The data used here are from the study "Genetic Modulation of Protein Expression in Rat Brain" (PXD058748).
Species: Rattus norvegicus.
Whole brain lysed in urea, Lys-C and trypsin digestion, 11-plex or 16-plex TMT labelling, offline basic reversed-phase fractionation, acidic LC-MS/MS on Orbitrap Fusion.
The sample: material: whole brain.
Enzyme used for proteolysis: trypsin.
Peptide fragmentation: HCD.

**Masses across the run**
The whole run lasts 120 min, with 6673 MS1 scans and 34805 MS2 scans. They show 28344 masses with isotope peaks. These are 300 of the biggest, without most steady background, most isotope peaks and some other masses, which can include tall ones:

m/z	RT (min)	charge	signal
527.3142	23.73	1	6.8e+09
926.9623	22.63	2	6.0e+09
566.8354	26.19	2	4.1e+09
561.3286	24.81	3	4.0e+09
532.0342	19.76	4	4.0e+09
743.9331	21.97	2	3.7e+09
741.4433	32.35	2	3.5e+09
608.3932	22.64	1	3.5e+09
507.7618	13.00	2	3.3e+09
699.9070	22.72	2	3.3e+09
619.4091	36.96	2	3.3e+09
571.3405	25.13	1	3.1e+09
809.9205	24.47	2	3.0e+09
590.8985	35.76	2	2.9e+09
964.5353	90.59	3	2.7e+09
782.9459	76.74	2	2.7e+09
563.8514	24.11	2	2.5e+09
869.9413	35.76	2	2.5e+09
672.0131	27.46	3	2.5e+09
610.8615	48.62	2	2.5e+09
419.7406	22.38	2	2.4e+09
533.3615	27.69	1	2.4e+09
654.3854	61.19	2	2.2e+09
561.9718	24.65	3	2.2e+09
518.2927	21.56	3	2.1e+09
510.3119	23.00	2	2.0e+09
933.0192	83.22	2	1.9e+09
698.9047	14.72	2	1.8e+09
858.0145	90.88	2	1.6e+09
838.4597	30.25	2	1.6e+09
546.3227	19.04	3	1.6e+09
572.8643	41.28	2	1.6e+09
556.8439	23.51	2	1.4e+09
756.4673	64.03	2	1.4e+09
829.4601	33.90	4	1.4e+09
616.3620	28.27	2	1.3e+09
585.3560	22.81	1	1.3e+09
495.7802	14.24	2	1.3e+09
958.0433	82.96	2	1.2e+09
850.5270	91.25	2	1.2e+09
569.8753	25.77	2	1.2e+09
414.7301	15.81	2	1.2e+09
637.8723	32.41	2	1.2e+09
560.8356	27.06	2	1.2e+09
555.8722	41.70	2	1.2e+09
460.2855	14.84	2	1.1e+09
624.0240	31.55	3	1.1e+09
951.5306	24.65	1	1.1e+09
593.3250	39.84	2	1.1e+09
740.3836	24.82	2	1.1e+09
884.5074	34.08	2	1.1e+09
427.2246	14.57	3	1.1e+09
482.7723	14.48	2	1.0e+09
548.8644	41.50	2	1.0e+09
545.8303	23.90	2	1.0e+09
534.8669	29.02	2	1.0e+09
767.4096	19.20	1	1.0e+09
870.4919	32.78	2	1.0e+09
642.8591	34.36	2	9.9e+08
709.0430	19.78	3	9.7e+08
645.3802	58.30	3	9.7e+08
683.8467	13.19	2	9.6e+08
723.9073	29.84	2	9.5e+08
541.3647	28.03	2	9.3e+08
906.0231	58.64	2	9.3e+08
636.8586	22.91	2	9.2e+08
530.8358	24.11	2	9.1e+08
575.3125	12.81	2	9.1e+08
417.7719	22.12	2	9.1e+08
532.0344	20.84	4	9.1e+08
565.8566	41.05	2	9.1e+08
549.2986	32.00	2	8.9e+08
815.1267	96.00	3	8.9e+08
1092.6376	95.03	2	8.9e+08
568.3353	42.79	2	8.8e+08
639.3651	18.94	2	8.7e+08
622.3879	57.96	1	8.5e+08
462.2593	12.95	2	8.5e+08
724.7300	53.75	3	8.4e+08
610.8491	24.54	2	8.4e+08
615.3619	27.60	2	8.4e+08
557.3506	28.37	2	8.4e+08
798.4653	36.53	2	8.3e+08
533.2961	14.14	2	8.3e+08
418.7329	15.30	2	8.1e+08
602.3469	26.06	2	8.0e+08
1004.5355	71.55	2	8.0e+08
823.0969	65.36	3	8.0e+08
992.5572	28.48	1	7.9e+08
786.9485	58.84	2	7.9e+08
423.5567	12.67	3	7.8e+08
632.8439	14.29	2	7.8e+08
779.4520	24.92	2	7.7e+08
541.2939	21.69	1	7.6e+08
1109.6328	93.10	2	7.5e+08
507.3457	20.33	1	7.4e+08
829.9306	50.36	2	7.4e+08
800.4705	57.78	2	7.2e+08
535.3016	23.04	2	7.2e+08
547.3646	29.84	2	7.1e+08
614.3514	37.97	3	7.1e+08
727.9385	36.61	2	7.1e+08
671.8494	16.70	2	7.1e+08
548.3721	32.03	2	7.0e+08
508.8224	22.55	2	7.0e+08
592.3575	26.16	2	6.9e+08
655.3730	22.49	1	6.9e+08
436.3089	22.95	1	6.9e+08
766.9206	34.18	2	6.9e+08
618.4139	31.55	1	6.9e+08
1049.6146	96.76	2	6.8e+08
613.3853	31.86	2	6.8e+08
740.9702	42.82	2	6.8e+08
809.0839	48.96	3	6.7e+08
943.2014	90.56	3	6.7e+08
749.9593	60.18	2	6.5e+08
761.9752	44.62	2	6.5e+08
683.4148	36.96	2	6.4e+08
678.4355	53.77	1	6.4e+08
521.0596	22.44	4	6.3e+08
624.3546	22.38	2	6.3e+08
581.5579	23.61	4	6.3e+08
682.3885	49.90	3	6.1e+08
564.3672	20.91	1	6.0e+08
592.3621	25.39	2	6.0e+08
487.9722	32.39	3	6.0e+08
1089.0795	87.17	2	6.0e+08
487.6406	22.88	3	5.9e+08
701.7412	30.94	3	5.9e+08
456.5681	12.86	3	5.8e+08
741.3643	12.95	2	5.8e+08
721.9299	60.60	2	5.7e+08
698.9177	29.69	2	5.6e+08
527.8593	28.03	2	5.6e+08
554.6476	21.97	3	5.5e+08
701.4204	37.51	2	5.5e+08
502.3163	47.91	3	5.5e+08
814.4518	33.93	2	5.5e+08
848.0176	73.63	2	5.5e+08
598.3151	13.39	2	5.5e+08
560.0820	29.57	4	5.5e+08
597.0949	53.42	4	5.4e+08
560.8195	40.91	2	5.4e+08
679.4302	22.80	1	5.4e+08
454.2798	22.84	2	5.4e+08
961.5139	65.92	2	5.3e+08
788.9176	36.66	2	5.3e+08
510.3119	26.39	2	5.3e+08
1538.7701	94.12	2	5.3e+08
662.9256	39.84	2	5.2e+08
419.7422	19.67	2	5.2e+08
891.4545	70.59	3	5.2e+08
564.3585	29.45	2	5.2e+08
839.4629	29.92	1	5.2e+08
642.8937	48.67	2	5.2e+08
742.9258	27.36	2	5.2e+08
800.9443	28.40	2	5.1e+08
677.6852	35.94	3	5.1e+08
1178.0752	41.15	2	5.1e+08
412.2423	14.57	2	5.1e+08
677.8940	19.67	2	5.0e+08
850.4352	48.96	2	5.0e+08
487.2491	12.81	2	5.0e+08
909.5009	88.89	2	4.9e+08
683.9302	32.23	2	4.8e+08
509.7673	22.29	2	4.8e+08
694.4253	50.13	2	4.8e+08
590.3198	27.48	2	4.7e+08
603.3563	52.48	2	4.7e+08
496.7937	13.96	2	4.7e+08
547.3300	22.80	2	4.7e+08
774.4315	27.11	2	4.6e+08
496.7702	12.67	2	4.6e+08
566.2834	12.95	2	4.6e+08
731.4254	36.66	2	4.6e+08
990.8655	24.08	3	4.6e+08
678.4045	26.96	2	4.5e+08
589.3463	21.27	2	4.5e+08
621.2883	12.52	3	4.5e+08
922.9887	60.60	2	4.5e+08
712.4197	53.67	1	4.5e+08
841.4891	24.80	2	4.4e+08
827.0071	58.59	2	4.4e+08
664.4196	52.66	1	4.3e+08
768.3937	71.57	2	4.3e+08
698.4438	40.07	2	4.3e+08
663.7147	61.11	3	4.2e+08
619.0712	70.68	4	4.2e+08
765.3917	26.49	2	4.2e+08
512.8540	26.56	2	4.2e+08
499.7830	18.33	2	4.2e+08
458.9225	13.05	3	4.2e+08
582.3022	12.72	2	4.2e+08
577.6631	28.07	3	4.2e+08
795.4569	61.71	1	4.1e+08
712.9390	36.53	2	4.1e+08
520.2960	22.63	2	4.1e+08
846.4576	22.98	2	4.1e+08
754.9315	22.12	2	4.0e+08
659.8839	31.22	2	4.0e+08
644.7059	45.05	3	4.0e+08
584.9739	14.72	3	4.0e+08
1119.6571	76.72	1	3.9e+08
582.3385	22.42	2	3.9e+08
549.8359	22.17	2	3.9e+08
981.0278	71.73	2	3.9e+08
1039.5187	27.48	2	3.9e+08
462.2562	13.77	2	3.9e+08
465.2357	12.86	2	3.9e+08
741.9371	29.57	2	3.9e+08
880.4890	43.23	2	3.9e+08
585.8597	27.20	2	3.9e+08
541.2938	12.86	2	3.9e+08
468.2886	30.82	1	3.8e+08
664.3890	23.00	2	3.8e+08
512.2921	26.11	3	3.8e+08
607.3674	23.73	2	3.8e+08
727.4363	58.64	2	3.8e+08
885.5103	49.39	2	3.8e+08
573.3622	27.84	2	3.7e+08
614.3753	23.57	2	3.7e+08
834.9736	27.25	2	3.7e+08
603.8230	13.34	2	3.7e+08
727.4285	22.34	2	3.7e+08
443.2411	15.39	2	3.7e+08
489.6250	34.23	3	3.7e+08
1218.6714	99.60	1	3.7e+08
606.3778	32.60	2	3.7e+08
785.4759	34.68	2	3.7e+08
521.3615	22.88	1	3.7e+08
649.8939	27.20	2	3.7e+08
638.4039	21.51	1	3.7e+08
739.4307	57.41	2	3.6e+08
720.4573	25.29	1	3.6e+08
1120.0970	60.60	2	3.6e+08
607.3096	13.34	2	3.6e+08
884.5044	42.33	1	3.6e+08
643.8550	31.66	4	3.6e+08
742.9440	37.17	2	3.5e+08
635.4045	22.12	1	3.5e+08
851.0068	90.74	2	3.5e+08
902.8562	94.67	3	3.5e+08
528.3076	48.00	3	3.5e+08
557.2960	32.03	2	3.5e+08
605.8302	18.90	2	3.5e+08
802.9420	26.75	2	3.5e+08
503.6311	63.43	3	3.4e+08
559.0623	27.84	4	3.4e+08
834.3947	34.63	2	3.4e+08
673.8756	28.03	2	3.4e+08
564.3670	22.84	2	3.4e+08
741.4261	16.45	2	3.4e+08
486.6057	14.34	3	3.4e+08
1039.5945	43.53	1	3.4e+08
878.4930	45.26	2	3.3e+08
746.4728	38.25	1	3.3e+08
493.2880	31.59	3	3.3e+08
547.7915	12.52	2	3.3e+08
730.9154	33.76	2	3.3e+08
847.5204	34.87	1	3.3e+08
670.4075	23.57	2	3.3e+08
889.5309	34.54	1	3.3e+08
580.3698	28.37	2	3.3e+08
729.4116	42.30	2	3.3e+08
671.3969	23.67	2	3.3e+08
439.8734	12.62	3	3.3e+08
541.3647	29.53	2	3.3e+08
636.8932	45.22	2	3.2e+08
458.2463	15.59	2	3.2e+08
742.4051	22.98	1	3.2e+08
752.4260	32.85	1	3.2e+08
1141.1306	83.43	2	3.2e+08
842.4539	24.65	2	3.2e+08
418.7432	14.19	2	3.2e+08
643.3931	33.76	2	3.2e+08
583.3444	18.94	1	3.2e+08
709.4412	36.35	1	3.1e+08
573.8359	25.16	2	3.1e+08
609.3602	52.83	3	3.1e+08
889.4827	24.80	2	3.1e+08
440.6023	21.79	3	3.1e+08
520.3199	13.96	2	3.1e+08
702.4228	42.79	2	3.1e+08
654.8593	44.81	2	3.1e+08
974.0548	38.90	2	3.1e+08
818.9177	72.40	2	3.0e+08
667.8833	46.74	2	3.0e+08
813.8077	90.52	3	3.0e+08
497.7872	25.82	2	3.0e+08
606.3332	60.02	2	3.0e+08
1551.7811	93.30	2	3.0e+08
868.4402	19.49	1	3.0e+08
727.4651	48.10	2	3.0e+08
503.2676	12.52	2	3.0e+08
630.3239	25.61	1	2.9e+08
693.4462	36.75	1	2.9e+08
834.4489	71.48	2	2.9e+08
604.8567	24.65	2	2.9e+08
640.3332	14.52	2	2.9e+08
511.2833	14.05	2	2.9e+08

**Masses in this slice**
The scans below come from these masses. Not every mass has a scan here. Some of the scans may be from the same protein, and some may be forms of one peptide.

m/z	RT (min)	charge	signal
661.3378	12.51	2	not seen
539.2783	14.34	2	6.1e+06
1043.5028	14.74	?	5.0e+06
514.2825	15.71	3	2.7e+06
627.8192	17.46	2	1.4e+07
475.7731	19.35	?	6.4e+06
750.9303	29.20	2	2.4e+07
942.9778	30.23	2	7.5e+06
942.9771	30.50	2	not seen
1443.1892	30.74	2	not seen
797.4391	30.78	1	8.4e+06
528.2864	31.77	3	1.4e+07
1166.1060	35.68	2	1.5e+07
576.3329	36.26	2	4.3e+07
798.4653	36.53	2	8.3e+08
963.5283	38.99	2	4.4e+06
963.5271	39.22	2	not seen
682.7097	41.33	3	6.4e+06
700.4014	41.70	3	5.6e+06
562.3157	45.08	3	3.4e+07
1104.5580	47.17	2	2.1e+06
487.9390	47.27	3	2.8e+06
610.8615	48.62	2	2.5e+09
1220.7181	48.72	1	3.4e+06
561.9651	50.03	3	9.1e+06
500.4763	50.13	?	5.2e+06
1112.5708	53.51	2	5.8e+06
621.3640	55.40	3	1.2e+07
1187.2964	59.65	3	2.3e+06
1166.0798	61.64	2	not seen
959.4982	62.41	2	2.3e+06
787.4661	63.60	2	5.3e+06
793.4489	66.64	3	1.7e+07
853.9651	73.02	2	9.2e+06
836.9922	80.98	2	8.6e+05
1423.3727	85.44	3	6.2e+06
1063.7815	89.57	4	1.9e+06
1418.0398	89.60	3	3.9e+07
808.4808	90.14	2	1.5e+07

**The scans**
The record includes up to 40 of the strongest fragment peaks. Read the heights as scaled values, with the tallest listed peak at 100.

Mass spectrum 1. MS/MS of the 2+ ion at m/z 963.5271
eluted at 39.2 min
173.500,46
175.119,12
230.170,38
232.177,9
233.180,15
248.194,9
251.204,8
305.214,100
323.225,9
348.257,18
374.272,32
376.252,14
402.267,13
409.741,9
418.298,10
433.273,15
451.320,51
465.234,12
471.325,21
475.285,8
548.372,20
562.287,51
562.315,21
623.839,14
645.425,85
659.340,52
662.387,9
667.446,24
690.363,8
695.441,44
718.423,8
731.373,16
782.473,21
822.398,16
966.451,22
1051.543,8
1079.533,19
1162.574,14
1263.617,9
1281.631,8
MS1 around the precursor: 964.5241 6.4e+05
Best match: (+304.21)-QEMESGITTPPK(+304.21), very high
From: Neurofibromin (Nf1, P97526)
Interpreted peaks: whole tag 305.214, b(1) 433.273, y(1) 451.320, y(2) 548.372, b(2) 562.315, y(3) 645.425, b(4) 822.398, b(6) 966.451, a(7) 1051.543, b(7) 1079.533, b(8)-18 1162.574, b(9)-18 1263.617, b(9) 1281.631

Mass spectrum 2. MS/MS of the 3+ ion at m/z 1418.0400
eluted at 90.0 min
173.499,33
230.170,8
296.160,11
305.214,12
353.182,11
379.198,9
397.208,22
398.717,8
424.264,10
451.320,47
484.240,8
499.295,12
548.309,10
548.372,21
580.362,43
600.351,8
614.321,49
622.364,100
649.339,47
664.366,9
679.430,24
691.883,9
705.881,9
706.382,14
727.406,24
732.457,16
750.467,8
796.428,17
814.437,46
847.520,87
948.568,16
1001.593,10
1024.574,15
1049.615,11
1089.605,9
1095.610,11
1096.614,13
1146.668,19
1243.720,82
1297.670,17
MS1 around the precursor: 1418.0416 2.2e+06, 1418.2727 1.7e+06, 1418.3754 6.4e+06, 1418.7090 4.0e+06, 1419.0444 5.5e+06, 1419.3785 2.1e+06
Best match: (+304.21)-GHDLSPLASDILTNTSGSMDEGDDYLPPTTPAVEK(+304.21), very high
From: Microtubule-associated protein 2 (Map2, P15146)
Interpreted peaks: internal-PPT 296.160, whole tag 305.214, internal-PPTT 397.208, b(5)-18^2 398.717, y(5)^2 424.264, y(1) 451.320, internal-PLASD 484.240, b(2) 499.295, b(8)^2 548.309, y(2) 580.362, b(3) 614.321, y(9)^2 622.364, b(10)^2 649.339, y(3) 679.430, b(11)^2 705.881, b(11)^2 iso1 706.382, b(4) 727.406, y(4)-18 732.457, y(4) 750.467, b(5)-18 796.428, b(5) 814.437, y(5) 847.520, y(6) 948.568, b(7) 1024.574, y(7) 1049.615, b(8) 1095.610, b(8) iso1 1096.614, y(8) 1146.668, y(9) 1243.720, b(10) 1297.670

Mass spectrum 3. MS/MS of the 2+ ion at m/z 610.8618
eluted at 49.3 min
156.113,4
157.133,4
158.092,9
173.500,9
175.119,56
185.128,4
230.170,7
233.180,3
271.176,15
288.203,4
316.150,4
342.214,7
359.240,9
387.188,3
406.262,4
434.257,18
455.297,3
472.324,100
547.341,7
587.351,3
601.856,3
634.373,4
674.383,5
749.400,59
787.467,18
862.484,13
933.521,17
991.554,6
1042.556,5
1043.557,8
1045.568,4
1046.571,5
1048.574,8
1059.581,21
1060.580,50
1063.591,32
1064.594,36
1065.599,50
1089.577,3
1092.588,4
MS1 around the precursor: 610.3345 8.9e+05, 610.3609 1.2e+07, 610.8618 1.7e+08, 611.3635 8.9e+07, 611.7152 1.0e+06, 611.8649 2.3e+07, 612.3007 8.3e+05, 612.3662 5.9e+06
Best match: (+304.21)-ELSDIALR, very high
From: Fructose-bisphosphate aldolase C (Aldoc, P09117)
Interpreted peaks: internal-IA-28 157.133, y(1)-17 158.092, y(1) 175.119, internal-IA 185.128, y(2)-17 271.176, y(2) 288.203, internal-LSD 316.150, y(3)-17 342.214, y(3) 359.240, internal-SDIA 387.188, a(1) 406.262, b(1) 434.257, y(4)-17 455.297, y(4) 472.324, b(2) 547.341, y(5) 587.351, precursor-18^2 601.856, b(3) 634.373, y(6) 674.383, b(4) 749.400, y(7) 787.467, b(5) 862.484, b(6) 933.521

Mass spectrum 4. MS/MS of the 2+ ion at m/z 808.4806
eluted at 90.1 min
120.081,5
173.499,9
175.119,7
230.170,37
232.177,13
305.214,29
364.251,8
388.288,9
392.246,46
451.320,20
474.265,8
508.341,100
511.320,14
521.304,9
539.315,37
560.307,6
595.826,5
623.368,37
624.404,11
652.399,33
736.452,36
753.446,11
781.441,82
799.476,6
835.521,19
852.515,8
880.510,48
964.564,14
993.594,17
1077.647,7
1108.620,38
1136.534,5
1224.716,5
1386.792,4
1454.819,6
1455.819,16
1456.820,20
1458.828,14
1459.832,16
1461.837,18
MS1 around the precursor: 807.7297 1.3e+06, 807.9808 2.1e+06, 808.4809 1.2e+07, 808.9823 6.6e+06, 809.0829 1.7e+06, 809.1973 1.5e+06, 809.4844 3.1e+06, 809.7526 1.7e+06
Best match: (+304.21)-SFLEVLDGK(+304.21), very high
From: Homer protein homolog 2 (Homer2, O88801)
Interpreted peaks: immonium F 120.081, whole tag 305.214, a(1) 364.251, b(1) 392.246, y(1) 451.320, y(2) 508.341, a(2) 511.320, b(2)-18 521.304, b(2) 539.315, y(3) 623.368, a(3) 624.404, b(3) 652.399, y(4) 736.452, a(4) 753.446, b(4) 781.441, precursor-18^2 799.476, y(5) 835.521, a(5) 852.515, b(5) 880.510, y(6) 964.564, b(6) 993.594, y(7) 1077.647, b(7) 1108.620, y(8) 1224.716

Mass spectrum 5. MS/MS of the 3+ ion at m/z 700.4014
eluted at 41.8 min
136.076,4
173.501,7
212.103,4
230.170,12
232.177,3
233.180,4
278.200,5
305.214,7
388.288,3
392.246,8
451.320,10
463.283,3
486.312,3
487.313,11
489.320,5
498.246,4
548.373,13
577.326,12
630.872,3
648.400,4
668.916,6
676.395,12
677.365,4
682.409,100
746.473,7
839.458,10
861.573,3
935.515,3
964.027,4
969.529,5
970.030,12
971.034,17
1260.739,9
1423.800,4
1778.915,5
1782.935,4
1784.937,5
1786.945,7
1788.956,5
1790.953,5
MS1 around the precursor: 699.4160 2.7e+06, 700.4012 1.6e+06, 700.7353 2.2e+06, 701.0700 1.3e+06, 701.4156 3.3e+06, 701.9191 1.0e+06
Best match: (+304.21)-SANVYPNFRPTPK(+304.21), very high
From: NADH dehydrogenase [ubiquinone] 1 beta subcomplex subunit 4 (Ndufb4, A0A8I5ZPY8)
Interpreted peaks: immonium Y 136.076, whole tag 305.214, b(1) 392.246, y(1) 451.320, b(2) 463.283, y(2) 548.373, b(3) 577.326, y(8)^2 630.872, a(4) 648.400, b(4) 676.395, b(9)^2 677.365, y(4) 746.473, b(5) 839.458, y(8) 1260.739, y(9) 1423.800

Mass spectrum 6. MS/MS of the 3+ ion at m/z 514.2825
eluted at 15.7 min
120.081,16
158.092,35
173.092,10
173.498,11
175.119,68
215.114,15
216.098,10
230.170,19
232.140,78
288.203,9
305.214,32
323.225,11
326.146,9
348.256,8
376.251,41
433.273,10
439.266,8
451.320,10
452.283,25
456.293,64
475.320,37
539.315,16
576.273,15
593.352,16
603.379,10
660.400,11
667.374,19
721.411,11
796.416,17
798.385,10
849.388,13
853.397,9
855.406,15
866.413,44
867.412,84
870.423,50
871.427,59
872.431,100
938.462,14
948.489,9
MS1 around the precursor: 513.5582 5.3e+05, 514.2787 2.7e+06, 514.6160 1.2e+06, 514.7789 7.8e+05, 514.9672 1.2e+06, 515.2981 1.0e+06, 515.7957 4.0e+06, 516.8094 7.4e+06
Best match: (+304.21)-AVQGC(+57.02)GAHPALR, very high
From: Neurofibromin (Nf1, P97526)
Interpreted peaks: y(1)-17 158.092, y(1) 175.119, y(2) 288.203, whole tag 305.214, a(1) 348.256, b(1) 376.251, y(4)-17 439.266, y(4) 456.293, b(2) 475.320, y(5) 593.352, b(3) 603.379, b(4) 660.400, y(7) 721.411, y(9) 938.462, b(7) 948.489

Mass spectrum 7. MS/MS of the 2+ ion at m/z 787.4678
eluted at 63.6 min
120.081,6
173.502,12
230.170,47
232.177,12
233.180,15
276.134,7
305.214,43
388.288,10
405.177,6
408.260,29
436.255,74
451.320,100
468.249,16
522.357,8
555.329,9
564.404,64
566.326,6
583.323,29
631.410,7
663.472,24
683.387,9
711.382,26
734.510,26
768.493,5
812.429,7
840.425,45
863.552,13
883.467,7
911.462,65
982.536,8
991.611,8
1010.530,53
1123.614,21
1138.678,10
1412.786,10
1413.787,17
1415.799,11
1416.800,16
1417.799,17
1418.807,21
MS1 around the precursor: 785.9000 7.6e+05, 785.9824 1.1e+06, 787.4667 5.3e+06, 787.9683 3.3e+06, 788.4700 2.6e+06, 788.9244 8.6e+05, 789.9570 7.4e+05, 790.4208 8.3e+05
Best match: (+304.21)-MFQEAVIK(+304.21), very high
From: EFR3 homolog B (Efr3b, A0A8I5ZM57)
Interpreted peaks: immonium F 120.081, internal-FQ 276.134, whole tag 305.214, internal-FQE 405.177, a(1) 408.260, b(1) 436.255, y(1) 451.320, a(2) 555.329, y(2) 564.404, b(2) 583.323, y(3) 663.472, a(3) 683.387, b(3) 711.382, y(4) 734.510, a(4) 812.429, b(4) 840.425, y(5) 863.552, a(5) 883.467, b(5) 911.462, a(6) 982.536, y(6) 991.611, b(6) 1010.530, b(7) 1123.614, y(7) 1138.678

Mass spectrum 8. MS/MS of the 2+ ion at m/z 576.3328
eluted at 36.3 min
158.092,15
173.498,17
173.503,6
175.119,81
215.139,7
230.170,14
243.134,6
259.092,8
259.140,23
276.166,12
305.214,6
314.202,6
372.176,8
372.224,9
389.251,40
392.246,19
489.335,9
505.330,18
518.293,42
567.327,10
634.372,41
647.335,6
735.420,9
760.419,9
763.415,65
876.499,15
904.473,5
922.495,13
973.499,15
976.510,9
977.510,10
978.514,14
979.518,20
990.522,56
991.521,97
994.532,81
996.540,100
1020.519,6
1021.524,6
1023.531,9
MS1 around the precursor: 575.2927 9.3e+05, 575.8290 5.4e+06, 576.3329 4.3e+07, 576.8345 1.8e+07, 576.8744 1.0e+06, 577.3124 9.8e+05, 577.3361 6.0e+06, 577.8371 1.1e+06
Best match: (+304.21)-SLEELTR, very high
From: 1-acylglycerol-3-phosphate O-acyltransferase 7 (Lysophosphatidic acid acyltransferase, eta) (Predicted) (Lpcat4, A6HP43)
Interpreted peaks: y(1)-17 158.092, y(1) 175.119, internal-LT 215.139, internal-LE 243.134, internal-EE 259.092, y(2)-17 259.140, y(2) 276.166, whole tag 305.214, internal-LEE 372.176, y(3)-17 372.224, y(3) 389.251, b(1) 392.246, b(2) 505.330, y(4) 518.293, precursor-18^2 567.327, b(3) 634.372, y(5) 647.335, a(4) 735.420, y(6) 760.419, b(4) 763.415, b(5) 876.499

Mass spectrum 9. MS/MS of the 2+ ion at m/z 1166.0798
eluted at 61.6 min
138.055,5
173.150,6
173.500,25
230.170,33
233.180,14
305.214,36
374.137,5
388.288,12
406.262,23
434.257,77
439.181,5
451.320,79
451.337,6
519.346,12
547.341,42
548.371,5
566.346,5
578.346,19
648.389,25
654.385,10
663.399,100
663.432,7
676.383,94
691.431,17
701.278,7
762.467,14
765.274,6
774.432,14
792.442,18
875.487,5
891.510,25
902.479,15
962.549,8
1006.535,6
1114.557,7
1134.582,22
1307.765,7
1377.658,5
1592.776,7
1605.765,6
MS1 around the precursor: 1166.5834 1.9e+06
Best match: (+304.21)-ELEPEM(+15.99)EFDVEPDK(+304.21), very high
From: Pinin (Pnn, D3ZAY8)
Interpreted peaks: whole tag 305.214, internal-PEM(+15.99) 374.137, a(1) 406.262, b(1) 434.257, y(1) 451.320, a(2) 519.346, b(2) 547.341, y(2) 566.346, a(3) 648.389, y(3) 663.399, b(3) 676.383, internal-PEM(+15.99)EFD 765.274, y(4)-18 774.432, y(4) 792.442, y(5) 891.510, b(5) 902.479, y(6) 1006.535, b(7)-64 1114.557

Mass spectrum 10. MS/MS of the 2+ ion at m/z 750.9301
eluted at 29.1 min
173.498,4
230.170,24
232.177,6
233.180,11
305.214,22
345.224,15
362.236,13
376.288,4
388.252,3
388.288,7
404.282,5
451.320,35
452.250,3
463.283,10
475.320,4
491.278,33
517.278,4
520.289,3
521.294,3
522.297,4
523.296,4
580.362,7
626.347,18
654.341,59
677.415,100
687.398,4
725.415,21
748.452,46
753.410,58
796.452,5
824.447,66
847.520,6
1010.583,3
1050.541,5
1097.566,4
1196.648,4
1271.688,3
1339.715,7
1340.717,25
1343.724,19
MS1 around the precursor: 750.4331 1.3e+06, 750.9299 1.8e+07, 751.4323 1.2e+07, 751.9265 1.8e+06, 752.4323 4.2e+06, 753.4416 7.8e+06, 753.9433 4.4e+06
Best match: (+304.21)-VAVGNQPADIGR, low / (+304.21)-WEVTTEK(+304.21), very low
The evidence is split between these peptides.
From: Interferon-induced GTP-binding protein Mx2 (Mx2, P18589), if the peptide is right
Interpreted peaks for the first candidate: whole tag 305.214, y(3) 345.224, a(1) 376.288, b(1) 404.282, b(2) 475.320, y(11) 1097.566

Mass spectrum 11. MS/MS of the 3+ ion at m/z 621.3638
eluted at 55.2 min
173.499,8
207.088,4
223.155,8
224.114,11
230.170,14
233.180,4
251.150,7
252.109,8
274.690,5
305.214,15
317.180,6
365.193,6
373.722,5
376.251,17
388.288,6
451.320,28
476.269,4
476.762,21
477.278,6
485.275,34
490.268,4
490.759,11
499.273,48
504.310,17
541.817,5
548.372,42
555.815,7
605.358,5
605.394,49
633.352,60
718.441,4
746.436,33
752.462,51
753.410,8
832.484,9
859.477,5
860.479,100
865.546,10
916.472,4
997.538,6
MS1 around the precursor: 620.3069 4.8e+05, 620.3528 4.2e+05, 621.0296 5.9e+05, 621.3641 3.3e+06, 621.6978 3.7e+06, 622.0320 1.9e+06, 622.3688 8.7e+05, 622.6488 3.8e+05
Best match: (+304.21)-AQEINHLFGPK(+304.21), very high
From: Aspartoacylase (Aspa, Q9R1T5)
Interpreted peaks: internal-HL-28 223.155, internal-NH-28 224.114, internal-HL 251.150, internal-NH 252.109, y(2)^2 274.690, whole tag 305.214, internal-INH 365.193, b(1) 376.251, y(1) 451.320, b(6)-18^2 490.268, b(6)-17^2 490.759, b(6)^2 499.273, b(2) 504.310, y(2) 548.372, b(7)^2 555.815, a(3) 605.358, y(3) 605.394, b(3) 633.352, a(4) 718.441, b(4) 746.436, y(4) 752.462, a(5) 832.484, b(5) 860.479, y(5) 865.546, b(6) 997.538

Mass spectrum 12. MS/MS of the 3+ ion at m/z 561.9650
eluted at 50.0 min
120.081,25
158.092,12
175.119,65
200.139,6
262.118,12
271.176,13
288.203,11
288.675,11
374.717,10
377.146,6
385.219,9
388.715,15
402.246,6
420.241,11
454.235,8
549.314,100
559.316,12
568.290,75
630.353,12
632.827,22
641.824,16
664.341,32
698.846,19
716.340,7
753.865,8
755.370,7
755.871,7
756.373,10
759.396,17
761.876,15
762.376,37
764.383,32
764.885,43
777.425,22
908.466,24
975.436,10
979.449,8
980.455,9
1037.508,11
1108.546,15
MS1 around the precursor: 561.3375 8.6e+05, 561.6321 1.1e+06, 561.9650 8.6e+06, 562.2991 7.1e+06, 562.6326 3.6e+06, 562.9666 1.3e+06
Best match: (+304.21)-DRAEMIDFNIR, very high
From: Junctional adhesion molecule B (Jam2, Q3MHC0)
Interpreted peaks: immonium F 120.081, y(1)-17 158.092, y(1) 175.119, internal-FN 262.118, y(2)-17 271.176, y(2) 288.203, b(2)^2 288.675, internal-DFN 377.146, y(3)-17 385.219, b(4)^2 388.715, y(3) 402.246, b(1) 420.241, b(5)^2 454.235, y(4) 549.314, b(2)-17 559.316, b(7)^2 568.290, b(3)-17 630.353, y(10)^2 632.827, b(8)^2 641.824, y(5) 664.341, b(9)^2 698.846, b(4)-17 759.396, y(6) 777.425, y(7) 908.466, y(8) 1037.508, y(9) 1108.546

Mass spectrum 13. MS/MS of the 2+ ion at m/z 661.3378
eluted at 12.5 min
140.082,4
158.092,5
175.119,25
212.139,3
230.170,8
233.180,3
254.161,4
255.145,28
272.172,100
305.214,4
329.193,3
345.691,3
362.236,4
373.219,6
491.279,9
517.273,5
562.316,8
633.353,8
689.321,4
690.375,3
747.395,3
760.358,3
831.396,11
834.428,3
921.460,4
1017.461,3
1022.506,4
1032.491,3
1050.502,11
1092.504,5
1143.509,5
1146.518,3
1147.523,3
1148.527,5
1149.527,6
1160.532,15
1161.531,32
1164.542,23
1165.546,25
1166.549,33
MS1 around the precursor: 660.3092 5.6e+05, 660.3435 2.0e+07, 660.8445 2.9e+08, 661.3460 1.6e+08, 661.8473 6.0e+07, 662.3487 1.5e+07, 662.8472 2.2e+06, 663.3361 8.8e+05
Best match: (+304.21)-GEAAGGSSEPR, very high
From: RING-type E3 ubiquitin transferase (Pja1, A0A8I6AEG5)
Interpreted peaks: y(1)-17 158.092, y(1) 175.119, y(2)-18 254.161, y(2)-17 255.145, y(2) 272.172, whole tag 305.214, b(1) 362.236, b(2) 491.279, b(3) 562.316, b(4) 633.353, y(7) 689.321, b(5) 690.375, b(6) 747.395, y(8) 760.358, y(9) 831.396, b(7) 834.428, b(8) 921.460, a(9) 1022.506, b(9)-18 1032.491, b(9) 1050.502

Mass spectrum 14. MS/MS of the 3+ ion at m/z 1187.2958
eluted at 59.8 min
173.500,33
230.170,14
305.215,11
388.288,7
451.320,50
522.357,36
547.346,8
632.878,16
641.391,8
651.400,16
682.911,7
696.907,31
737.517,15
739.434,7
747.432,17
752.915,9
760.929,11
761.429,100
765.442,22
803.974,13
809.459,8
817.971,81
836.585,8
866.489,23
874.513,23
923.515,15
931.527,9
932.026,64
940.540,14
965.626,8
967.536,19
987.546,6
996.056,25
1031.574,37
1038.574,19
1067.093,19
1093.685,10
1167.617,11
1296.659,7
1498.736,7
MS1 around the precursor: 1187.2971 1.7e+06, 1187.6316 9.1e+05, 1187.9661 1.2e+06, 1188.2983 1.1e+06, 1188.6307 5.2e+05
Best match: (+304.21)-K(+304.21)VEQGNQELLDQAAMEEATTNEAK(+304.21), very high
From: Lipopolysaccharide-responsive and beige-like anchor protein (Lrba, A0A0G2JYR4)
Interpreted peaks: whole tag 305.215, y(1) 451.320, y(2) 522.357, b(4)^2 547.346, b(6)^2 632.878, y(3) 651.400, b(7)^2 696.907, b(1) 737.517, y(4)-18 747.432, b(8)-17^2 752.915, b(8)^2 761.429, y(4) 765.442, b(9)-17^2 809.459, b(9)^2 817.971, b(2) 836.585, y(5) 866.489, b(10)^2 874.513, b(11)-17^2 923.515, b(11)^2 932.026, b(3) 965.626, y(6) 967.536, b(12)-17^2 987.546, b(12)^2 996.056, b(13)^2 1031.574, y(7) 1038.574, b(14)^2 1067.093, b(4) 1093.685, y(8) 1167.617, y(9) 1296.659, y(11) 1498.736

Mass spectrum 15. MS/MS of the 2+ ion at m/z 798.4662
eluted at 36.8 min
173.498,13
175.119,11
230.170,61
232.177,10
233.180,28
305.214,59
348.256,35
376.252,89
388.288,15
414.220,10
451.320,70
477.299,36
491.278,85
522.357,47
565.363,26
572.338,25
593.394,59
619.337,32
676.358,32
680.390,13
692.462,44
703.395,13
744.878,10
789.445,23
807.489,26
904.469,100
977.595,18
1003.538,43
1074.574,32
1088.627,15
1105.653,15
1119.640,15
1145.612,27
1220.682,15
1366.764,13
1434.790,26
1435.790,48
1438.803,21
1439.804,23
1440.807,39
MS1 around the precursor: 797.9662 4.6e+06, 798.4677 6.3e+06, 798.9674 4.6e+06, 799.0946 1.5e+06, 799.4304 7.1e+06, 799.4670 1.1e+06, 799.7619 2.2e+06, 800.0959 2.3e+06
Best match: (+304.21)-ADQGLDVAAK(+304.21), very high
From: Microtubule-associated protein 2 (Map2, P15146)
Interpreted peaks: whole tag 305.214, a(1) 348.256, b(1) 376.252, y(1) 451.320, b(2) 491.278, y(2) 522.357, y(3) 593.394, b(3) 619.337, b(4) 676.358, y(4) 692.462, b(5) 789.445, y(5) 807.489, b(6) 904.469, y(7) 977.595, b(7) 1003.538, b(8) 1074.574, y(8)-17 1088.627, y(8) 1105.653, b(9) 1145.612, y(9) 1220.682

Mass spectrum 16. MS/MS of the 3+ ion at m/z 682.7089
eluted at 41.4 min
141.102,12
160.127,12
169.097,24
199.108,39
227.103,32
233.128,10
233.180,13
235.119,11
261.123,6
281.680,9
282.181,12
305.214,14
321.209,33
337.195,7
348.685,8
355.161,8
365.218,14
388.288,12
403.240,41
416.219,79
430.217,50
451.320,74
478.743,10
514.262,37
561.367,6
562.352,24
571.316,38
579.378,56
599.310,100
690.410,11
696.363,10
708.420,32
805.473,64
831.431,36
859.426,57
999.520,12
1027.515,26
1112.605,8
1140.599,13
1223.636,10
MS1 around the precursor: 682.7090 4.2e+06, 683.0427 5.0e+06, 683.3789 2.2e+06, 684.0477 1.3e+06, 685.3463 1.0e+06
Best match: (+304.21)-SGLSREFDQDRK(+304.21), moderate
From: Microtubule-associated protein 2 (Map2, P15146), if the peptide is right
Interpreted peaks: whole tag 305.214, b(5)^2 403.240, y(1) 451.320, b(3) 562.352, b(5) 805.473, y(6) 1112.605, y(7)-18 1223.636

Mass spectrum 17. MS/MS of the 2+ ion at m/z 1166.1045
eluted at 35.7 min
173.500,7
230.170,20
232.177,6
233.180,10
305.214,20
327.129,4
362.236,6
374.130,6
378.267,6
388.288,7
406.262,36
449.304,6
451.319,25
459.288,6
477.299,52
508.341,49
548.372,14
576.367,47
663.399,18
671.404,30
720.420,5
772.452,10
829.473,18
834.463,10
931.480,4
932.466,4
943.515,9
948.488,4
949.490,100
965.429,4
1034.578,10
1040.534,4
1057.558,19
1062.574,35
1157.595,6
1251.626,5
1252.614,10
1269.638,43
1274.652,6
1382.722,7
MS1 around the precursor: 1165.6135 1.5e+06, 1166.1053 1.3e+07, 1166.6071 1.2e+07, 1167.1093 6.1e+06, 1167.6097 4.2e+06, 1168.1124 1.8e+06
Best match: (+304.21)-TAVSGNDIPDNNGTYGK(+304.21), very high
From: Protein kinase C delta type (Prkcd, P09215)
Interpreted peaks: whole tag 305.214, internal-PDN 327.129, internal-SGND 374.130, a(1) 378.267, b(1) 406.262, a(2) 449.304, y(1) 451.319, b(2)-18 459.288, b(2) 477.299, y(2) 508.341, a(3) 548.372, b(3) 576.367, b(4) 663.399, y(3) 671.404, b(5) 720.420, y(4) 772.452, y(5) 829.473, b(6) 834.463, b(7)-18 931.480, b(7)-17 932.466, y(6) 943.515, b(7) 949.490, a(8) 1034.578, y(7)-17 1040.534, y(7) 1057.558, b(8) 1062.574, precursor-17^2 1157.595, y(9)-18 1251.626, y(9)-17 1252.614, y(9) 1269.638, b(10) 1274.652, y(10) 1382.722

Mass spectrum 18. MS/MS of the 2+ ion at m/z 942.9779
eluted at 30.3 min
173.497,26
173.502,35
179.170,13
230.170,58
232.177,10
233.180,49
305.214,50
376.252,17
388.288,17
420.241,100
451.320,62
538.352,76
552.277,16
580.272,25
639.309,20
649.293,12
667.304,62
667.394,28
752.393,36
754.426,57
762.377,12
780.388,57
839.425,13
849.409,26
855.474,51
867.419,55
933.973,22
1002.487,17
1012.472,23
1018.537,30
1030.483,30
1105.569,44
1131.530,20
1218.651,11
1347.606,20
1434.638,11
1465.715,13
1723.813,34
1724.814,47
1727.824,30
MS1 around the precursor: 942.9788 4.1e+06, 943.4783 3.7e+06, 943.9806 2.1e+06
Best match: (+304.21)-DC(+57.02)SLSYTSESK(+304.21), very high
From: Fibulin-1 (Fbln1, D3ZQ25)
Interpreted peaks: whole tag 305.214, b(1) 420.241, y(1) 451.320, y(2) 538.352, a(2) 552.277, b(2) 580.272, a(3) 639.309, b(3)-18 649.293, b(3) 667.304, y(3) 667.394, a(4) 752.393, y(4) 754.426, b(4)-18 762.377, b(4) 780.388, a(5) 839.425, b(5)-18 849.409, y(5) 855.474, b(5) 867.419, precursor-18^2 933.973, a(6) 1002.487, b(6)-18 1012.472, y(6) 1018.537, b(6) 1030.483, y(7) 1105.569, b(7) 1131.530, y(8) 1218.651, b(9) 1347.606, b(10) 1434.638, y(10) 1465.715

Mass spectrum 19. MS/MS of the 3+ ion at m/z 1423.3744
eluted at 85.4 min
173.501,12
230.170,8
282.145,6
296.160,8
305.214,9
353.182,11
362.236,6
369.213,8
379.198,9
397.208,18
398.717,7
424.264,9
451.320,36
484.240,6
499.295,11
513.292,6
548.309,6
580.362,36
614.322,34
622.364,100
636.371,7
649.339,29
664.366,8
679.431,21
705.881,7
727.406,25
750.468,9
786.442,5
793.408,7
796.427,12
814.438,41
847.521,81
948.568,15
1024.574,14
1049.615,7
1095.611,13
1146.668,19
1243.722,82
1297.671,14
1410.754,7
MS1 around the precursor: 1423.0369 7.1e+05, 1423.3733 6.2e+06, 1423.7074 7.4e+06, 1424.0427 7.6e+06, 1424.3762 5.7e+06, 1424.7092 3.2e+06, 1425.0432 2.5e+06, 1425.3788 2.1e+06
Against scan 2, this peptide measures about 16.00 Da heavier. Recurring here: scan 2's y(4), y(5), y(5)^2, y(6), y(7), y(8), y(9) and y(9)^2.
Best match: (+304.21)-GHDLSPLASDILTNTSGSM(+15.99)DEGDDYLPPTTPAVEK(+304.21), very high
From: Microtubule-associated protein 2 (Map2, P15146)
Interpreted peaks: internal-PPT 296.160, whole tag 305.214, b(1) 362.236, internal-SPLA 369.213, internal-PPTT 397.208, b(5)-18^2 398.717, y(5)^2 424.264, y(1) 451.320, internal-PLASD 484.240, b(2) 499.295, b(8)^2 548.309, y(2) 580.362, b(3) 614.322, y(9)^2 622.364, b(10)^2 649.339, y(3) 679.431, b(11)^2 705.881, b(4) 727.406, y(4) 750.468, a(5) 786.442, b(5)-18 796.427, b(5) 814.438, y(5) 847.521, y(6) 948.568, b(7) 1024.574, y(7) 1049.615, b(8) 1095.611, y(8) 1146.668, y(9) 1243.722, b(10) 1297.671, b(11) 1410.754

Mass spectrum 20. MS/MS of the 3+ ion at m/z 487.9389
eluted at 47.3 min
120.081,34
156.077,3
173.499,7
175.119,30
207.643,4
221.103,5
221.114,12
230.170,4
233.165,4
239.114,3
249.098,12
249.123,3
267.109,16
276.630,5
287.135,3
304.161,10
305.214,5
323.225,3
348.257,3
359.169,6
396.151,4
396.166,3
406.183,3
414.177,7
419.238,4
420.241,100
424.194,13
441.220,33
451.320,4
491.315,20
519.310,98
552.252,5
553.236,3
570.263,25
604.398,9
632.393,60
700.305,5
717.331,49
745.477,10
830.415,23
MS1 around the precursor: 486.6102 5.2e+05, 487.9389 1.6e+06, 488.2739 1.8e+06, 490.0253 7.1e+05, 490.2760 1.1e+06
Best match: (+304.21)-DVLLFEHER, very high
From: Transmembrane protein 223 (Tmem223, D4AC93)
Interpreted peaks: immonium F 120.081, y(1) 175.119, y(3)^2 221.114, internal-EH-28 239.114, internal-EH-18 249.098, internal-EH 267.109, y(4)-18^2 276.630, y(2)-17 287.135, y(2) 304.161, whole tag 305.214, y(5)^2 359.169, internal-EHE 396.151, internal-FEH-18 396.166, internal-FEH 414.177, b(1) 420.241, y(3)-17 424.194, y(3) 441.220, a(2) 491.315, b(2) 519.310, y(4)-18 552.252, y(4)-17 553.236, y(4) 570.263, a(3) 604.398, b(3) 632.393, y(5)-17 700.305, y(5) 717.331, b(4) 745.477, y(6) 830.415

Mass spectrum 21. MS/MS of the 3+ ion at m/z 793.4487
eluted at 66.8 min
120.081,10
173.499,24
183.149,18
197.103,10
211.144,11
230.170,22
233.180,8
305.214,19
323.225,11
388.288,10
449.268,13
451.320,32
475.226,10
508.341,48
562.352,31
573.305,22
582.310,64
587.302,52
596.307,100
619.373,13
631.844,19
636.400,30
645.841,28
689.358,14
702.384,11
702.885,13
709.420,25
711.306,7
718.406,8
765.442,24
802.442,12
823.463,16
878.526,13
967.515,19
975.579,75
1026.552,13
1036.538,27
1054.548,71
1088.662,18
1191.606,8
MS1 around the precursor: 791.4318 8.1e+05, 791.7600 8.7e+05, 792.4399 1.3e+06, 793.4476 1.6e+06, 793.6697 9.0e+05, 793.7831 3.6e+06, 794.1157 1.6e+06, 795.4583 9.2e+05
Best match: (+304.21)-GSIFNSGSHVLPLEQGK(+304.21), very high
From: Alpha-1-macroglobulin (A1m, Q63041)
Interpreted peaks: immonium F 120.081, internal-LP-28 183.149, internal-LP 211.144, whole tag 305.214, b(2) 449.268, y(1) 451.320, y(2) 508.341, b(3) 562.352, b(9)-18^2 587.302, b(9)^2 596.307, y(3)-17 619.373, y(3) 636.400, b(10)^2 645.841, b(11)^2 702.384, b(11)^2 iso1 702.885, b(4) 709.420, y(4) 765.442, b(5) 823.463, y(5) 878.526, b(7) 967.515, y(6) 975.579, a(8) 1026.552, b(8)-18 1036.538, b(8) 1054.548, y(7) 1088.662, b(9) 1191.606

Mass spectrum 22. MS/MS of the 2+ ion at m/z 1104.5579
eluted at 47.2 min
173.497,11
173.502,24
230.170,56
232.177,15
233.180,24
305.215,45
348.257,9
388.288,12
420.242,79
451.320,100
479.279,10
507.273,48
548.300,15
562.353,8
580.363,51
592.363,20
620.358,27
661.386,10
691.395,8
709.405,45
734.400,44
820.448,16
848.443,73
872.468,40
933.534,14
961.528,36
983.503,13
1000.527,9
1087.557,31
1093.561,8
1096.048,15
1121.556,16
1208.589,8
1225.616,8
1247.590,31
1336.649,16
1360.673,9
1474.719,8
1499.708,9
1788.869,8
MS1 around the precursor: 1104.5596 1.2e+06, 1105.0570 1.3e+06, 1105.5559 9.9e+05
Best match: (+304.21)-DSLNNLC(+57.02)SQYEEK(+304.21), very high
From: Interferon-induced GTP-binding protein Mx2 (Mx2, P18589)
Interpreted peaks: whole tag 305.215, b(1) 420.242, y(1) 451.320, a(2) 479.279, b(2) 507.273, y(2)-18 562.353, y(2) 580.363, a(3) 592.363, b(3) 620.358, y(3)-18 691.395, y(3) 709.405, b(4) 734.400, a(5) 820.448, b(5) 848.443, y(4) 872.468, a(6) 933.534, b(6) 961.528, y(5)-17 983.503, y(5) 1000.527, y(6) 1087.557, a(7) 1093.561, precursor-17^2 1096.048, b(7) 1121.556, b(8) 1208.589, y(7) 1247.590, b(9) 1336.649, y(8) 1360.673, y(9) 1474.719, b(10) 1499.708, y(12) 1788.869

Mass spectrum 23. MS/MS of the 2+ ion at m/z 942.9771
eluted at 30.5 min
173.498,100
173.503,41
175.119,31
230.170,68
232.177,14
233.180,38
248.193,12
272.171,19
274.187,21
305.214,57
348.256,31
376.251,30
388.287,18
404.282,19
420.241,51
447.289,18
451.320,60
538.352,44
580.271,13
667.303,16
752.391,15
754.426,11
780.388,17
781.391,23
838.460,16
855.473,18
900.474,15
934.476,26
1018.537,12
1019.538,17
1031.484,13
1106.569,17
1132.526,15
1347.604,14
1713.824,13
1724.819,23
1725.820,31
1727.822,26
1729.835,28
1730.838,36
Same precursor as scan 18 and at about the same time. Shared peaks include that scan's b(3), b(4), b(9), y(1), y(2), y(4), y(5) and y(6).
Best match: (+304.21)-DC(+57.02)SLSYTSESK(+304.21), very high
From: Fibulin-1 (Fbln1, D3ZQ25)
Interpreted peaks: whole tag 305.214, b(1) 420.241, y(1) 451.320, y(2) 538.352, b(2) 580.271, b(3) 667.303, a(4) 752.391, y(4) 754.426, b(4) 780.388, y(5) 855.473, y(6) 1018.537, b(9) 1347.604

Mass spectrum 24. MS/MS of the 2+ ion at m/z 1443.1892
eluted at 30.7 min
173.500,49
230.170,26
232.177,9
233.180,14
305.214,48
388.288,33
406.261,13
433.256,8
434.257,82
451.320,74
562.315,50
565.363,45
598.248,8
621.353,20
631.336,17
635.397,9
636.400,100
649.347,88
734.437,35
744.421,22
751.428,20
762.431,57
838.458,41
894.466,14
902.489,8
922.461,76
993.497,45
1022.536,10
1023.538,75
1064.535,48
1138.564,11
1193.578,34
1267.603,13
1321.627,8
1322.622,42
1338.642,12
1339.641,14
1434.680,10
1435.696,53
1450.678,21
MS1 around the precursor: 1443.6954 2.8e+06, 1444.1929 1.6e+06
Best match: (+304.21)-EQSIC(+57.02)AAEEQPAEDGQSDANK(+304.21), very high
From: SEC63 homolog, protein translocation regulator (Sec63, A0A8I5ZYJ9)
Interpreted peaks: whole tag 305.214, a(1) 406.261, b(1) 434.257, y(1) 451.320, b(2) 562.315, y(2) 565.363, internal-PAEDGQ 598.248, a(3) 621.353, b(3)-18 631.336, y(3) 636.400, b(3) 649.347, a(4) 734.437, b(4)-18 744.421, y(4) 751.428, b(4) 762.431, y(5) 838.458, a(5) 894.466, b(5) 922.461, b(6) 993.497, y(7) 1023.538, b(7) 1064.535, y(8) 1138.564, b(8) 1193.578, y(9) 1267.603, y(10)-17 1321.627, b(9) 1322.622, y(10) 1338.642, y(10) iso1 1339.641, precursor-17^2 1434.680, y(11) 1435.696, b(10) 1450.678

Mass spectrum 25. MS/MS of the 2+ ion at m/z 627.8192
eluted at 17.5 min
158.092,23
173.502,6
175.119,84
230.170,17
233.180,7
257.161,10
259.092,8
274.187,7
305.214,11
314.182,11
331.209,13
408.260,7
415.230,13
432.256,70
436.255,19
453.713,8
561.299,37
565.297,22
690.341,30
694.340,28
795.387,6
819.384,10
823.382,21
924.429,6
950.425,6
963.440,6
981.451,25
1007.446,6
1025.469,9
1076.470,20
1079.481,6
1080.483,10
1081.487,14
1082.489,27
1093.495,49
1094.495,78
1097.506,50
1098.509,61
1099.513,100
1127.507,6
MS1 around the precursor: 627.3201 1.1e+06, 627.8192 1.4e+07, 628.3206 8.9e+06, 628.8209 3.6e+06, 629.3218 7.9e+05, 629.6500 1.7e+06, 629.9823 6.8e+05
Best match: (+304.21)-MEEETGVR, very high
From: Pinin (Pnn, D3ZAY8)
Interpreted peaks: y(1)-17 158.092, y(1) 175.119, y(2)-17 257.161, internal-EE 259.092, y(2) 274.187, whole tag 305.214, y(3)-17 314.182, y(3) 331.209, a(1) 408.260, y(4)-17 415.230, y(4) 432.256, b(1) 436.255, y(5) 561.299, b(2) 565.297, y(6) 690.341, b(3) 694.340, a(4) 795.387, y(7) 819.384, b(4) 823.382, b(5) 924.429, b(6)-18 963.440, b(6) 981.451

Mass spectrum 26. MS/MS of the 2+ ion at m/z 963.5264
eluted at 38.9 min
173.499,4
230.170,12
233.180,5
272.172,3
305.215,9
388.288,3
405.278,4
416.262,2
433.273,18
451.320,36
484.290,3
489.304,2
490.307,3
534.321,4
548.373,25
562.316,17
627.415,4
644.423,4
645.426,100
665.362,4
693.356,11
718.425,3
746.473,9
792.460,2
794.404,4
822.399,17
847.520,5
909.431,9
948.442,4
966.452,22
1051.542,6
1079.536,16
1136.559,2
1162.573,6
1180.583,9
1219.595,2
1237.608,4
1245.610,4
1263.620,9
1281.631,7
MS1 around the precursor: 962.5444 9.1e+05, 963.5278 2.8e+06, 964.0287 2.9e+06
The same precursor as scan 1 and at about the same time. Shared peaks include that scan's b(2), b(4), b(6), b(7), b(9), y(1), y(2) and y(3).
Best match: (+304.21)-QEMESGITTPPK(+304.21), very high
From: Neurofibromin (Nf1, P97526)
Interpreted peaks: whole tag 305.215, a(1) 405.278, b(1) 433.273, y(1) 451.320, a(2) 534.321, y(2) 548.373, b(2) 562.316, y(3)-18 627.415, y(3) 645.426, a(3) 665.362, b(3) 693.356, y(4) 746.473, a(4) 794.404, b(4) 822.399, y(5) 847.520, b(5) 909.431, b(6)-18 948.442, b(6) 966.452, a(7) 1051.542, b(7) 1079.536, b(8)-18 1162.573, b(8) 1180.583, b(9)-18 1263.620, b(9) 1281.631

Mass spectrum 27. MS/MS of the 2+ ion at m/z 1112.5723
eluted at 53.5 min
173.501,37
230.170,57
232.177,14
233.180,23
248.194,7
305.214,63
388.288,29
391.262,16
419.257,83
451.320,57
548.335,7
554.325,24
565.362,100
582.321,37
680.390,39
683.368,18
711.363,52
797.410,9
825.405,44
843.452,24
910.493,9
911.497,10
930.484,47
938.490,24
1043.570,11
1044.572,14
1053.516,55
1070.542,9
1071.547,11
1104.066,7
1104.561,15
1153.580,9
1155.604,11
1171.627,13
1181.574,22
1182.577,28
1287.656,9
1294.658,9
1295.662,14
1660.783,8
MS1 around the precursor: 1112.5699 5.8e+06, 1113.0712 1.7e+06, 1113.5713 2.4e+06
Best match: (+304.21)-NYENLDQLSYDNK(+304.21), very high
From: Isoform B of Glutamate receptor ionotropic, NMDA 1 (Grin1, P35439-2)
Interpreted peaks: whole tag 305.214, a(1) 391.262, b(1) 419.257, y(1) 451.320, y(2)-17 548.335, a(2) 554.325, y(2) 565.362, b(2) 582.321, y(3) 680.390, a(3) 683.368, b(3) 711.363, a(4) 797.410, b(4) 825.405, y(4) 843.452, a(5) 910.493, a(5) iso1 911.497, y(5) 930.484, b(5) 938.490, y(6) 1043.570, y(6) iso1 1044.572, b(6) 1053.516, precursor-17^2 1104.066, precursor-17^2 iso1 1104.561, a(7) 1153.580, y(7) 1171.627, b(7) 1181.574, b(7) iso1 1182.577, b(8) 1294.658, b(8) iso1 1295.662

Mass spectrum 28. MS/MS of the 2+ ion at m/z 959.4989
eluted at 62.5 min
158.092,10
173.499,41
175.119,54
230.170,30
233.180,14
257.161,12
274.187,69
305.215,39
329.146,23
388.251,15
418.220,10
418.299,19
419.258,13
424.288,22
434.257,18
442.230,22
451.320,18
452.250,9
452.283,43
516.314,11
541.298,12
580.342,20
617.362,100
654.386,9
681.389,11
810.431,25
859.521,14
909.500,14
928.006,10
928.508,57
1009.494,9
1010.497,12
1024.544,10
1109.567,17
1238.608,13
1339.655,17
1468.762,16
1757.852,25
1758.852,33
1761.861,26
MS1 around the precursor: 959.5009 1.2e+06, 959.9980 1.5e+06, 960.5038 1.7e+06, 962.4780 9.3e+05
Best match: (+304.21)-FQTEVNYDTLEVR, very high
From: Multiple domain complement regulator 1 (Csmd1, Q45NC2)
Interpreted peaks: y(1)-17 158.092, y(1) 175.119, y(2)-17 257.161, y(2) 274.187, whole tag 305.215, a(1) 424.288, b(1) 452.283, y(4) 516.314, b(2) 580.342, y(5) 617.362, b(3) 681.389, b(4) 810.431, b(5) 909.500, y(8) 1009.494

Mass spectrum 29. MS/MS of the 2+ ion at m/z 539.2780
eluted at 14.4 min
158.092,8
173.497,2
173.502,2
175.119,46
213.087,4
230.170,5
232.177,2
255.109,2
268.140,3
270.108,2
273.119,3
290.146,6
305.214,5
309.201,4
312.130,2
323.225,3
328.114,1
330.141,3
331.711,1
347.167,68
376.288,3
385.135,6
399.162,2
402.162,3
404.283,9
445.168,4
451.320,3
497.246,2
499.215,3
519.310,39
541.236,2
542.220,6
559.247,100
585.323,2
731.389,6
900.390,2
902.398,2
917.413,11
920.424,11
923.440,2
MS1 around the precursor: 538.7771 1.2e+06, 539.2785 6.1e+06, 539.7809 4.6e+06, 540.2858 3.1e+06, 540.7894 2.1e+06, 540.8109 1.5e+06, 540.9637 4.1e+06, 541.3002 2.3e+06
Best match: (+304.21)-VDPDGDR, very high
From: Interferon-induced GTP-binding protein Mx2 (Mx2, P18589) (or a close relative)
Interpreted peaks: y(1)-17 158.092, y(1) 175.119, internal-DP 213.087, internal-PDG 270.108, y(2)-17 273.119, y(2) 290.146, whole tag 305.214, internal-DPD 328.114, y(3)-17 330.141, y(3) 347.167, a(1) 376.288, internal-DPDG 385.135, b(1) 404.283, y(4)-17 445.168, b(2) 519.310, y(5)-18 541.236, y(5)-17 542.220, y(5) 559.247, b(4) 731.389

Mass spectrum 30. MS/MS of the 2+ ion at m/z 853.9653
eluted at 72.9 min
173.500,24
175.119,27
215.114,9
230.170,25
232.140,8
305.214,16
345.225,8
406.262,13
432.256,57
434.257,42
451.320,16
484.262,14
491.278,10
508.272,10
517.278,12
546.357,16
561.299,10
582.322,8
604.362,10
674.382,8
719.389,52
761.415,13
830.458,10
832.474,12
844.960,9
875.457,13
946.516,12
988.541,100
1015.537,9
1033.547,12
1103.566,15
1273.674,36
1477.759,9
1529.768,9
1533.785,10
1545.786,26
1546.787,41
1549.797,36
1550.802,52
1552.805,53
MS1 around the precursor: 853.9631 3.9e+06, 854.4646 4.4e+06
Best match: (+304.21)-EGLDINSLESLGR, very high
From: Calsyntenin-2 (Clstn2, Q8VDA1)
Interpreted peaks: y(1) 175.119, y(2)-17 215.114, y(2) 232.140, whole tag 305.214, y(3) 345.225, a(1) 406.262, y(4) 432.256, b(1) 434.257, b(2) 491.278, y(5) 561.299, b(3) 604.362, y(6) 674.382, b(4) 719.389, y(7) 761.415, b(5) 832.474, precursor-18^2 844.960, y(8) 875.457, b(6) 946.516, y(9) 988.541, b(7)-18 1015.537, b(7) 1033.547, y(10) 1103.566, y(12) 1273.674

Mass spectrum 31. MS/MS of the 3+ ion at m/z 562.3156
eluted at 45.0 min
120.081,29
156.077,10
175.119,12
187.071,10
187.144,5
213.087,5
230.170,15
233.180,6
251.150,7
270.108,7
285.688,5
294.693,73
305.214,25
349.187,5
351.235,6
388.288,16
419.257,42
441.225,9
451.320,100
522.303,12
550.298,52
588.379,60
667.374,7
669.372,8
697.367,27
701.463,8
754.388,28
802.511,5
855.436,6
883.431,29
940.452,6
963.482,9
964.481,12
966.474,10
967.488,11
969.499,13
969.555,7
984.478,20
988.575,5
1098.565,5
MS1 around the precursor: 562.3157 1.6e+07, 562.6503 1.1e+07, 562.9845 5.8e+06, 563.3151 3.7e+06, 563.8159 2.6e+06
Best match: (+304.21)-NMFGETLHK(+304.21), very high
From: Neurofibromin (Nf1, P97526)
Interpreted peaks: immonium F 120.081, internal-GE 187.071, internal-LH 251.150, y(2)^2 294.693, whole tag 305.214, y(3)^2 351.235, b(1) 419.257, y(1) 451.320, a(2) 522.303, b(2) 550.298, y(2) 588.379, a(3) 669.372, b(3) 697.367, y(3) 701.463, b(4) 754.388, y(4) 802.511, a(5) 855.436, b(5) 883.431, b(6)-18 966.474, b(6) 984.478, y(6) 988.575

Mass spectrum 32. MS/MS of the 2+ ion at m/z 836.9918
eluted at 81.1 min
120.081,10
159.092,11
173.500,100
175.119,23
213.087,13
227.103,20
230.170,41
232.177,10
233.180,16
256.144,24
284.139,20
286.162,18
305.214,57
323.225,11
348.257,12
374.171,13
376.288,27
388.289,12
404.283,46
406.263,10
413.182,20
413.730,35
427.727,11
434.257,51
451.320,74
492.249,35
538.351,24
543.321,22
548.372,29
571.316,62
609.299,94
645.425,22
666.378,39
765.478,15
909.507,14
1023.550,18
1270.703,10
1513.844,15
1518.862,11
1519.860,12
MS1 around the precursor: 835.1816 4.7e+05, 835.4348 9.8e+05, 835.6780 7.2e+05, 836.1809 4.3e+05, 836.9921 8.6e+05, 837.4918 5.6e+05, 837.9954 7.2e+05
Best match: (+304.21)-VFDLENLSK(+304.21), very high
From: Aspartoacylase (Aspa, Q9R1T5)
Interpreted peaks: immonium F 120.081, whole tag 305.214, a(1) 376.288, b(1) 404.283, y(1) 451.320, y(2) 538.351, b(3) 666.378, y(4) 765.478

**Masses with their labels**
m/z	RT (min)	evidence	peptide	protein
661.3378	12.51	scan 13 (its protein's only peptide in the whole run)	(+304.21)-GEAAGGSSEPR	Pja1 (rests on one peptide)
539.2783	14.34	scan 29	(+304.21)-VDPDGDR	Mx2 (or a close relative)
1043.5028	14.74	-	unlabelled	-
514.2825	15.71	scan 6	(+304.21)-AVQGC(+57.02)GAHPALR	Nf1
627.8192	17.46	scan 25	(+304.21)-MEEETGVR	Pnn
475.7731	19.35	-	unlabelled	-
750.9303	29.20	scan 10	(+304.21)-VAVGNQPADIGR (only a guess)	Mx2, if the peptide is right
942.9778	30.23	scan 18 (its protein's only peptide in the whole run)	(+304.21)-DC(+57.02)SLSYTSESK(+304.21)	Fbln1 (rests on one peptide)
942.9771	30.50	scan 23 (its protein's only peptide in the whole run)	(+304.21)-DC(+57.02)SLSYTSESK(+304.21)	Fbln1 (rests on one peptide)
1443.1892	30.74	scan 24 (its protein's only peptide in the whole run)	(+304.21)-EQSIC(+57.02)AAEEQPAEDGQSDANK(+304.21)	Sec63 (rests on one peptide)
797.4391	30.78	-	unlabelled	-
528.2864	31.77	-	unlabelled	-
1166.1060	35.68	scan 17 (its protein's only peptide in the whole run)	(+304.21)-TAVSGNDIPDNNGTYGK(+304.21)	Prkcd (rests on one peptide)
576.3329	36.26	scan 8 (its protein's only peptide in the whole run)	(+304.21)-SLEELTR	Lpcat4 (rests on one peptide)
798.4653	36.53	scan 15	(+304.21)-ADQGLDVAAK(+304.21)	Map2
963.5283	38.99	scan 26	(+304.21)-QEMESGITTPPK(+304.21)	Nf1
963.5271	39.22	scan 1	(+304.21)-QEMESGITTPPK(+304.21)	Nf1
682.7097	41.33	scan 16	(+304.21)-SGLSREFDQDRK(+304.21) (uncertain)	Map2, if the peptide is right
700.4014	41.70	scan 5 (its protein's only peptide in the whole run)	(+304.21)-SANVYPNFRPTPK(+304.21)	Ndufb4 (rests on one peptide)
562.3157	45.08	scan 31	(+304.21)-NMFGETLHK(+304.21)	Nf1
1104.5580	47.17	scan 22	(+304.21)-DSLNNLC(+57.02)SQYEEK(+304.21)	Mx2
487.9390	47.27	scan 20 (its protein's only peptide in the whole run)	(+304.21)-DVLLFEHER	Tmem223 (rests on one peptide)
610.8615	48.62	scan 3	(+304.21)-ELSDIALR	Aldoc
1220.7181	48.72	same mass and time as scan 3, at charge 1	(+304.21)-ELSDIALR	Aldoc
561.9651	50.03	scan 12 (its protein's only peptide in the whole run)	(+304.21)-DRAEMIDFNIR	Jam2 (rests on one peptide)
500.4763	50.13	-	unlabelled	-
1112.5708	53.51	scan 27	(+304.21)-NYENLDQLSYDNK(+304.21)	Grin1
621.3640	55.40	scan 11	(+304.21)-AQEINHLFGPK(+304.21)	Aspa
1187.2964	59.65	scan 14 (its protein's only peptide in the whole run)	(+304.21)-K(+304.21)VEQGNQELLDQAAMEEATTNEAK(+304.21)	Lrba (rests on one peptide)
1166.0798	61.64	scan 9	(+304.21)-ELEPEM(+15.99)EFDVEPDK(+304.21)	Pnn
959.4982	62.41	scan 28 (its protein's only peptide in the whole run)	(+304.21)-FQTEVNYDTLEVR	Csmd1 (rests on one peptide)
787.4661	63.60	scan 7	(+304.21)-MFQEAVIK(+304.21)	Efr3b
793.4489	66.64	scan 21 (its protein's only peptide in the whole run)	(+304.21)-GSIFNSGSHVLPLEQGK(+304.21)	A1m (rests on one peptide)
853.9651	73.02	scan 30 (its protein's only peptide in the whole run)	(+304.21)-EGLDINSLESLGR	Clstn2 (rests on one peptide)
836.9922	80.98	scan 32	(+304.21)-VFDLENLSK(+304.21)	Aspa
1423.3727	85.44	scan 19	(+304.21)-GHDLSPLASDILTNTSGSM(+15.99)DEGDDYLPPTTPAVEK(+304.21)	Map2
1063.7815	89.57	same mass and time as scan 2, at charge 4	(+304.21)-GHDLSPLASDILTNTSGSMDEGDDYLPPTTPAVEK(+304.21)	Map2
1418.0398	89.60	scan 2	(+304.21)-GHDLSPLASDILTNTSGSMDEGDDYLPPTTPAVEK(+304.21)	Map2
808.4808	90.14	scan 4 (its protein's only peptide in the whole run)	(+304.21)-SFLEVLDGK(+304.21)	Homer2 (rests on one peptide)

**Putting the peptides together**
- Scans 1, 6, 26 and 31: 3 peptides of Neurofibromin (Nf1, P97526). These scans cover residues 441-461 and 2538-2549 of its 2820 residues.
- Scans 2, 15 and 19: 2 peptides of Microtubule-associated protein 2 (Map2, P15146). These scans cover residues 724-758 and 1037-1046 of its 1861 residues. Scan 16 may belong here too.
- Scans 9 and 25: 2 peptides of Pinin (Pnn, D3ZAY8). These scans cover residues 365-372 and 423-436 of its 729 residues.
- Scans 11 and 32: 2 peptides of Aspartoacylase (Aspa, Q9R1T5). These scans cover residues 71-79 and 92-102 of its 312 residues.
- Scans 22 and 29: 2 peptides of Interferon-induced GTP-binding protein Mx2 (Mx2, P18589). These scans cover residues 34-46 and 233-239 of its 659 residues. 1 of the peptides could also come from a close relative. Scan 10 may belong here too.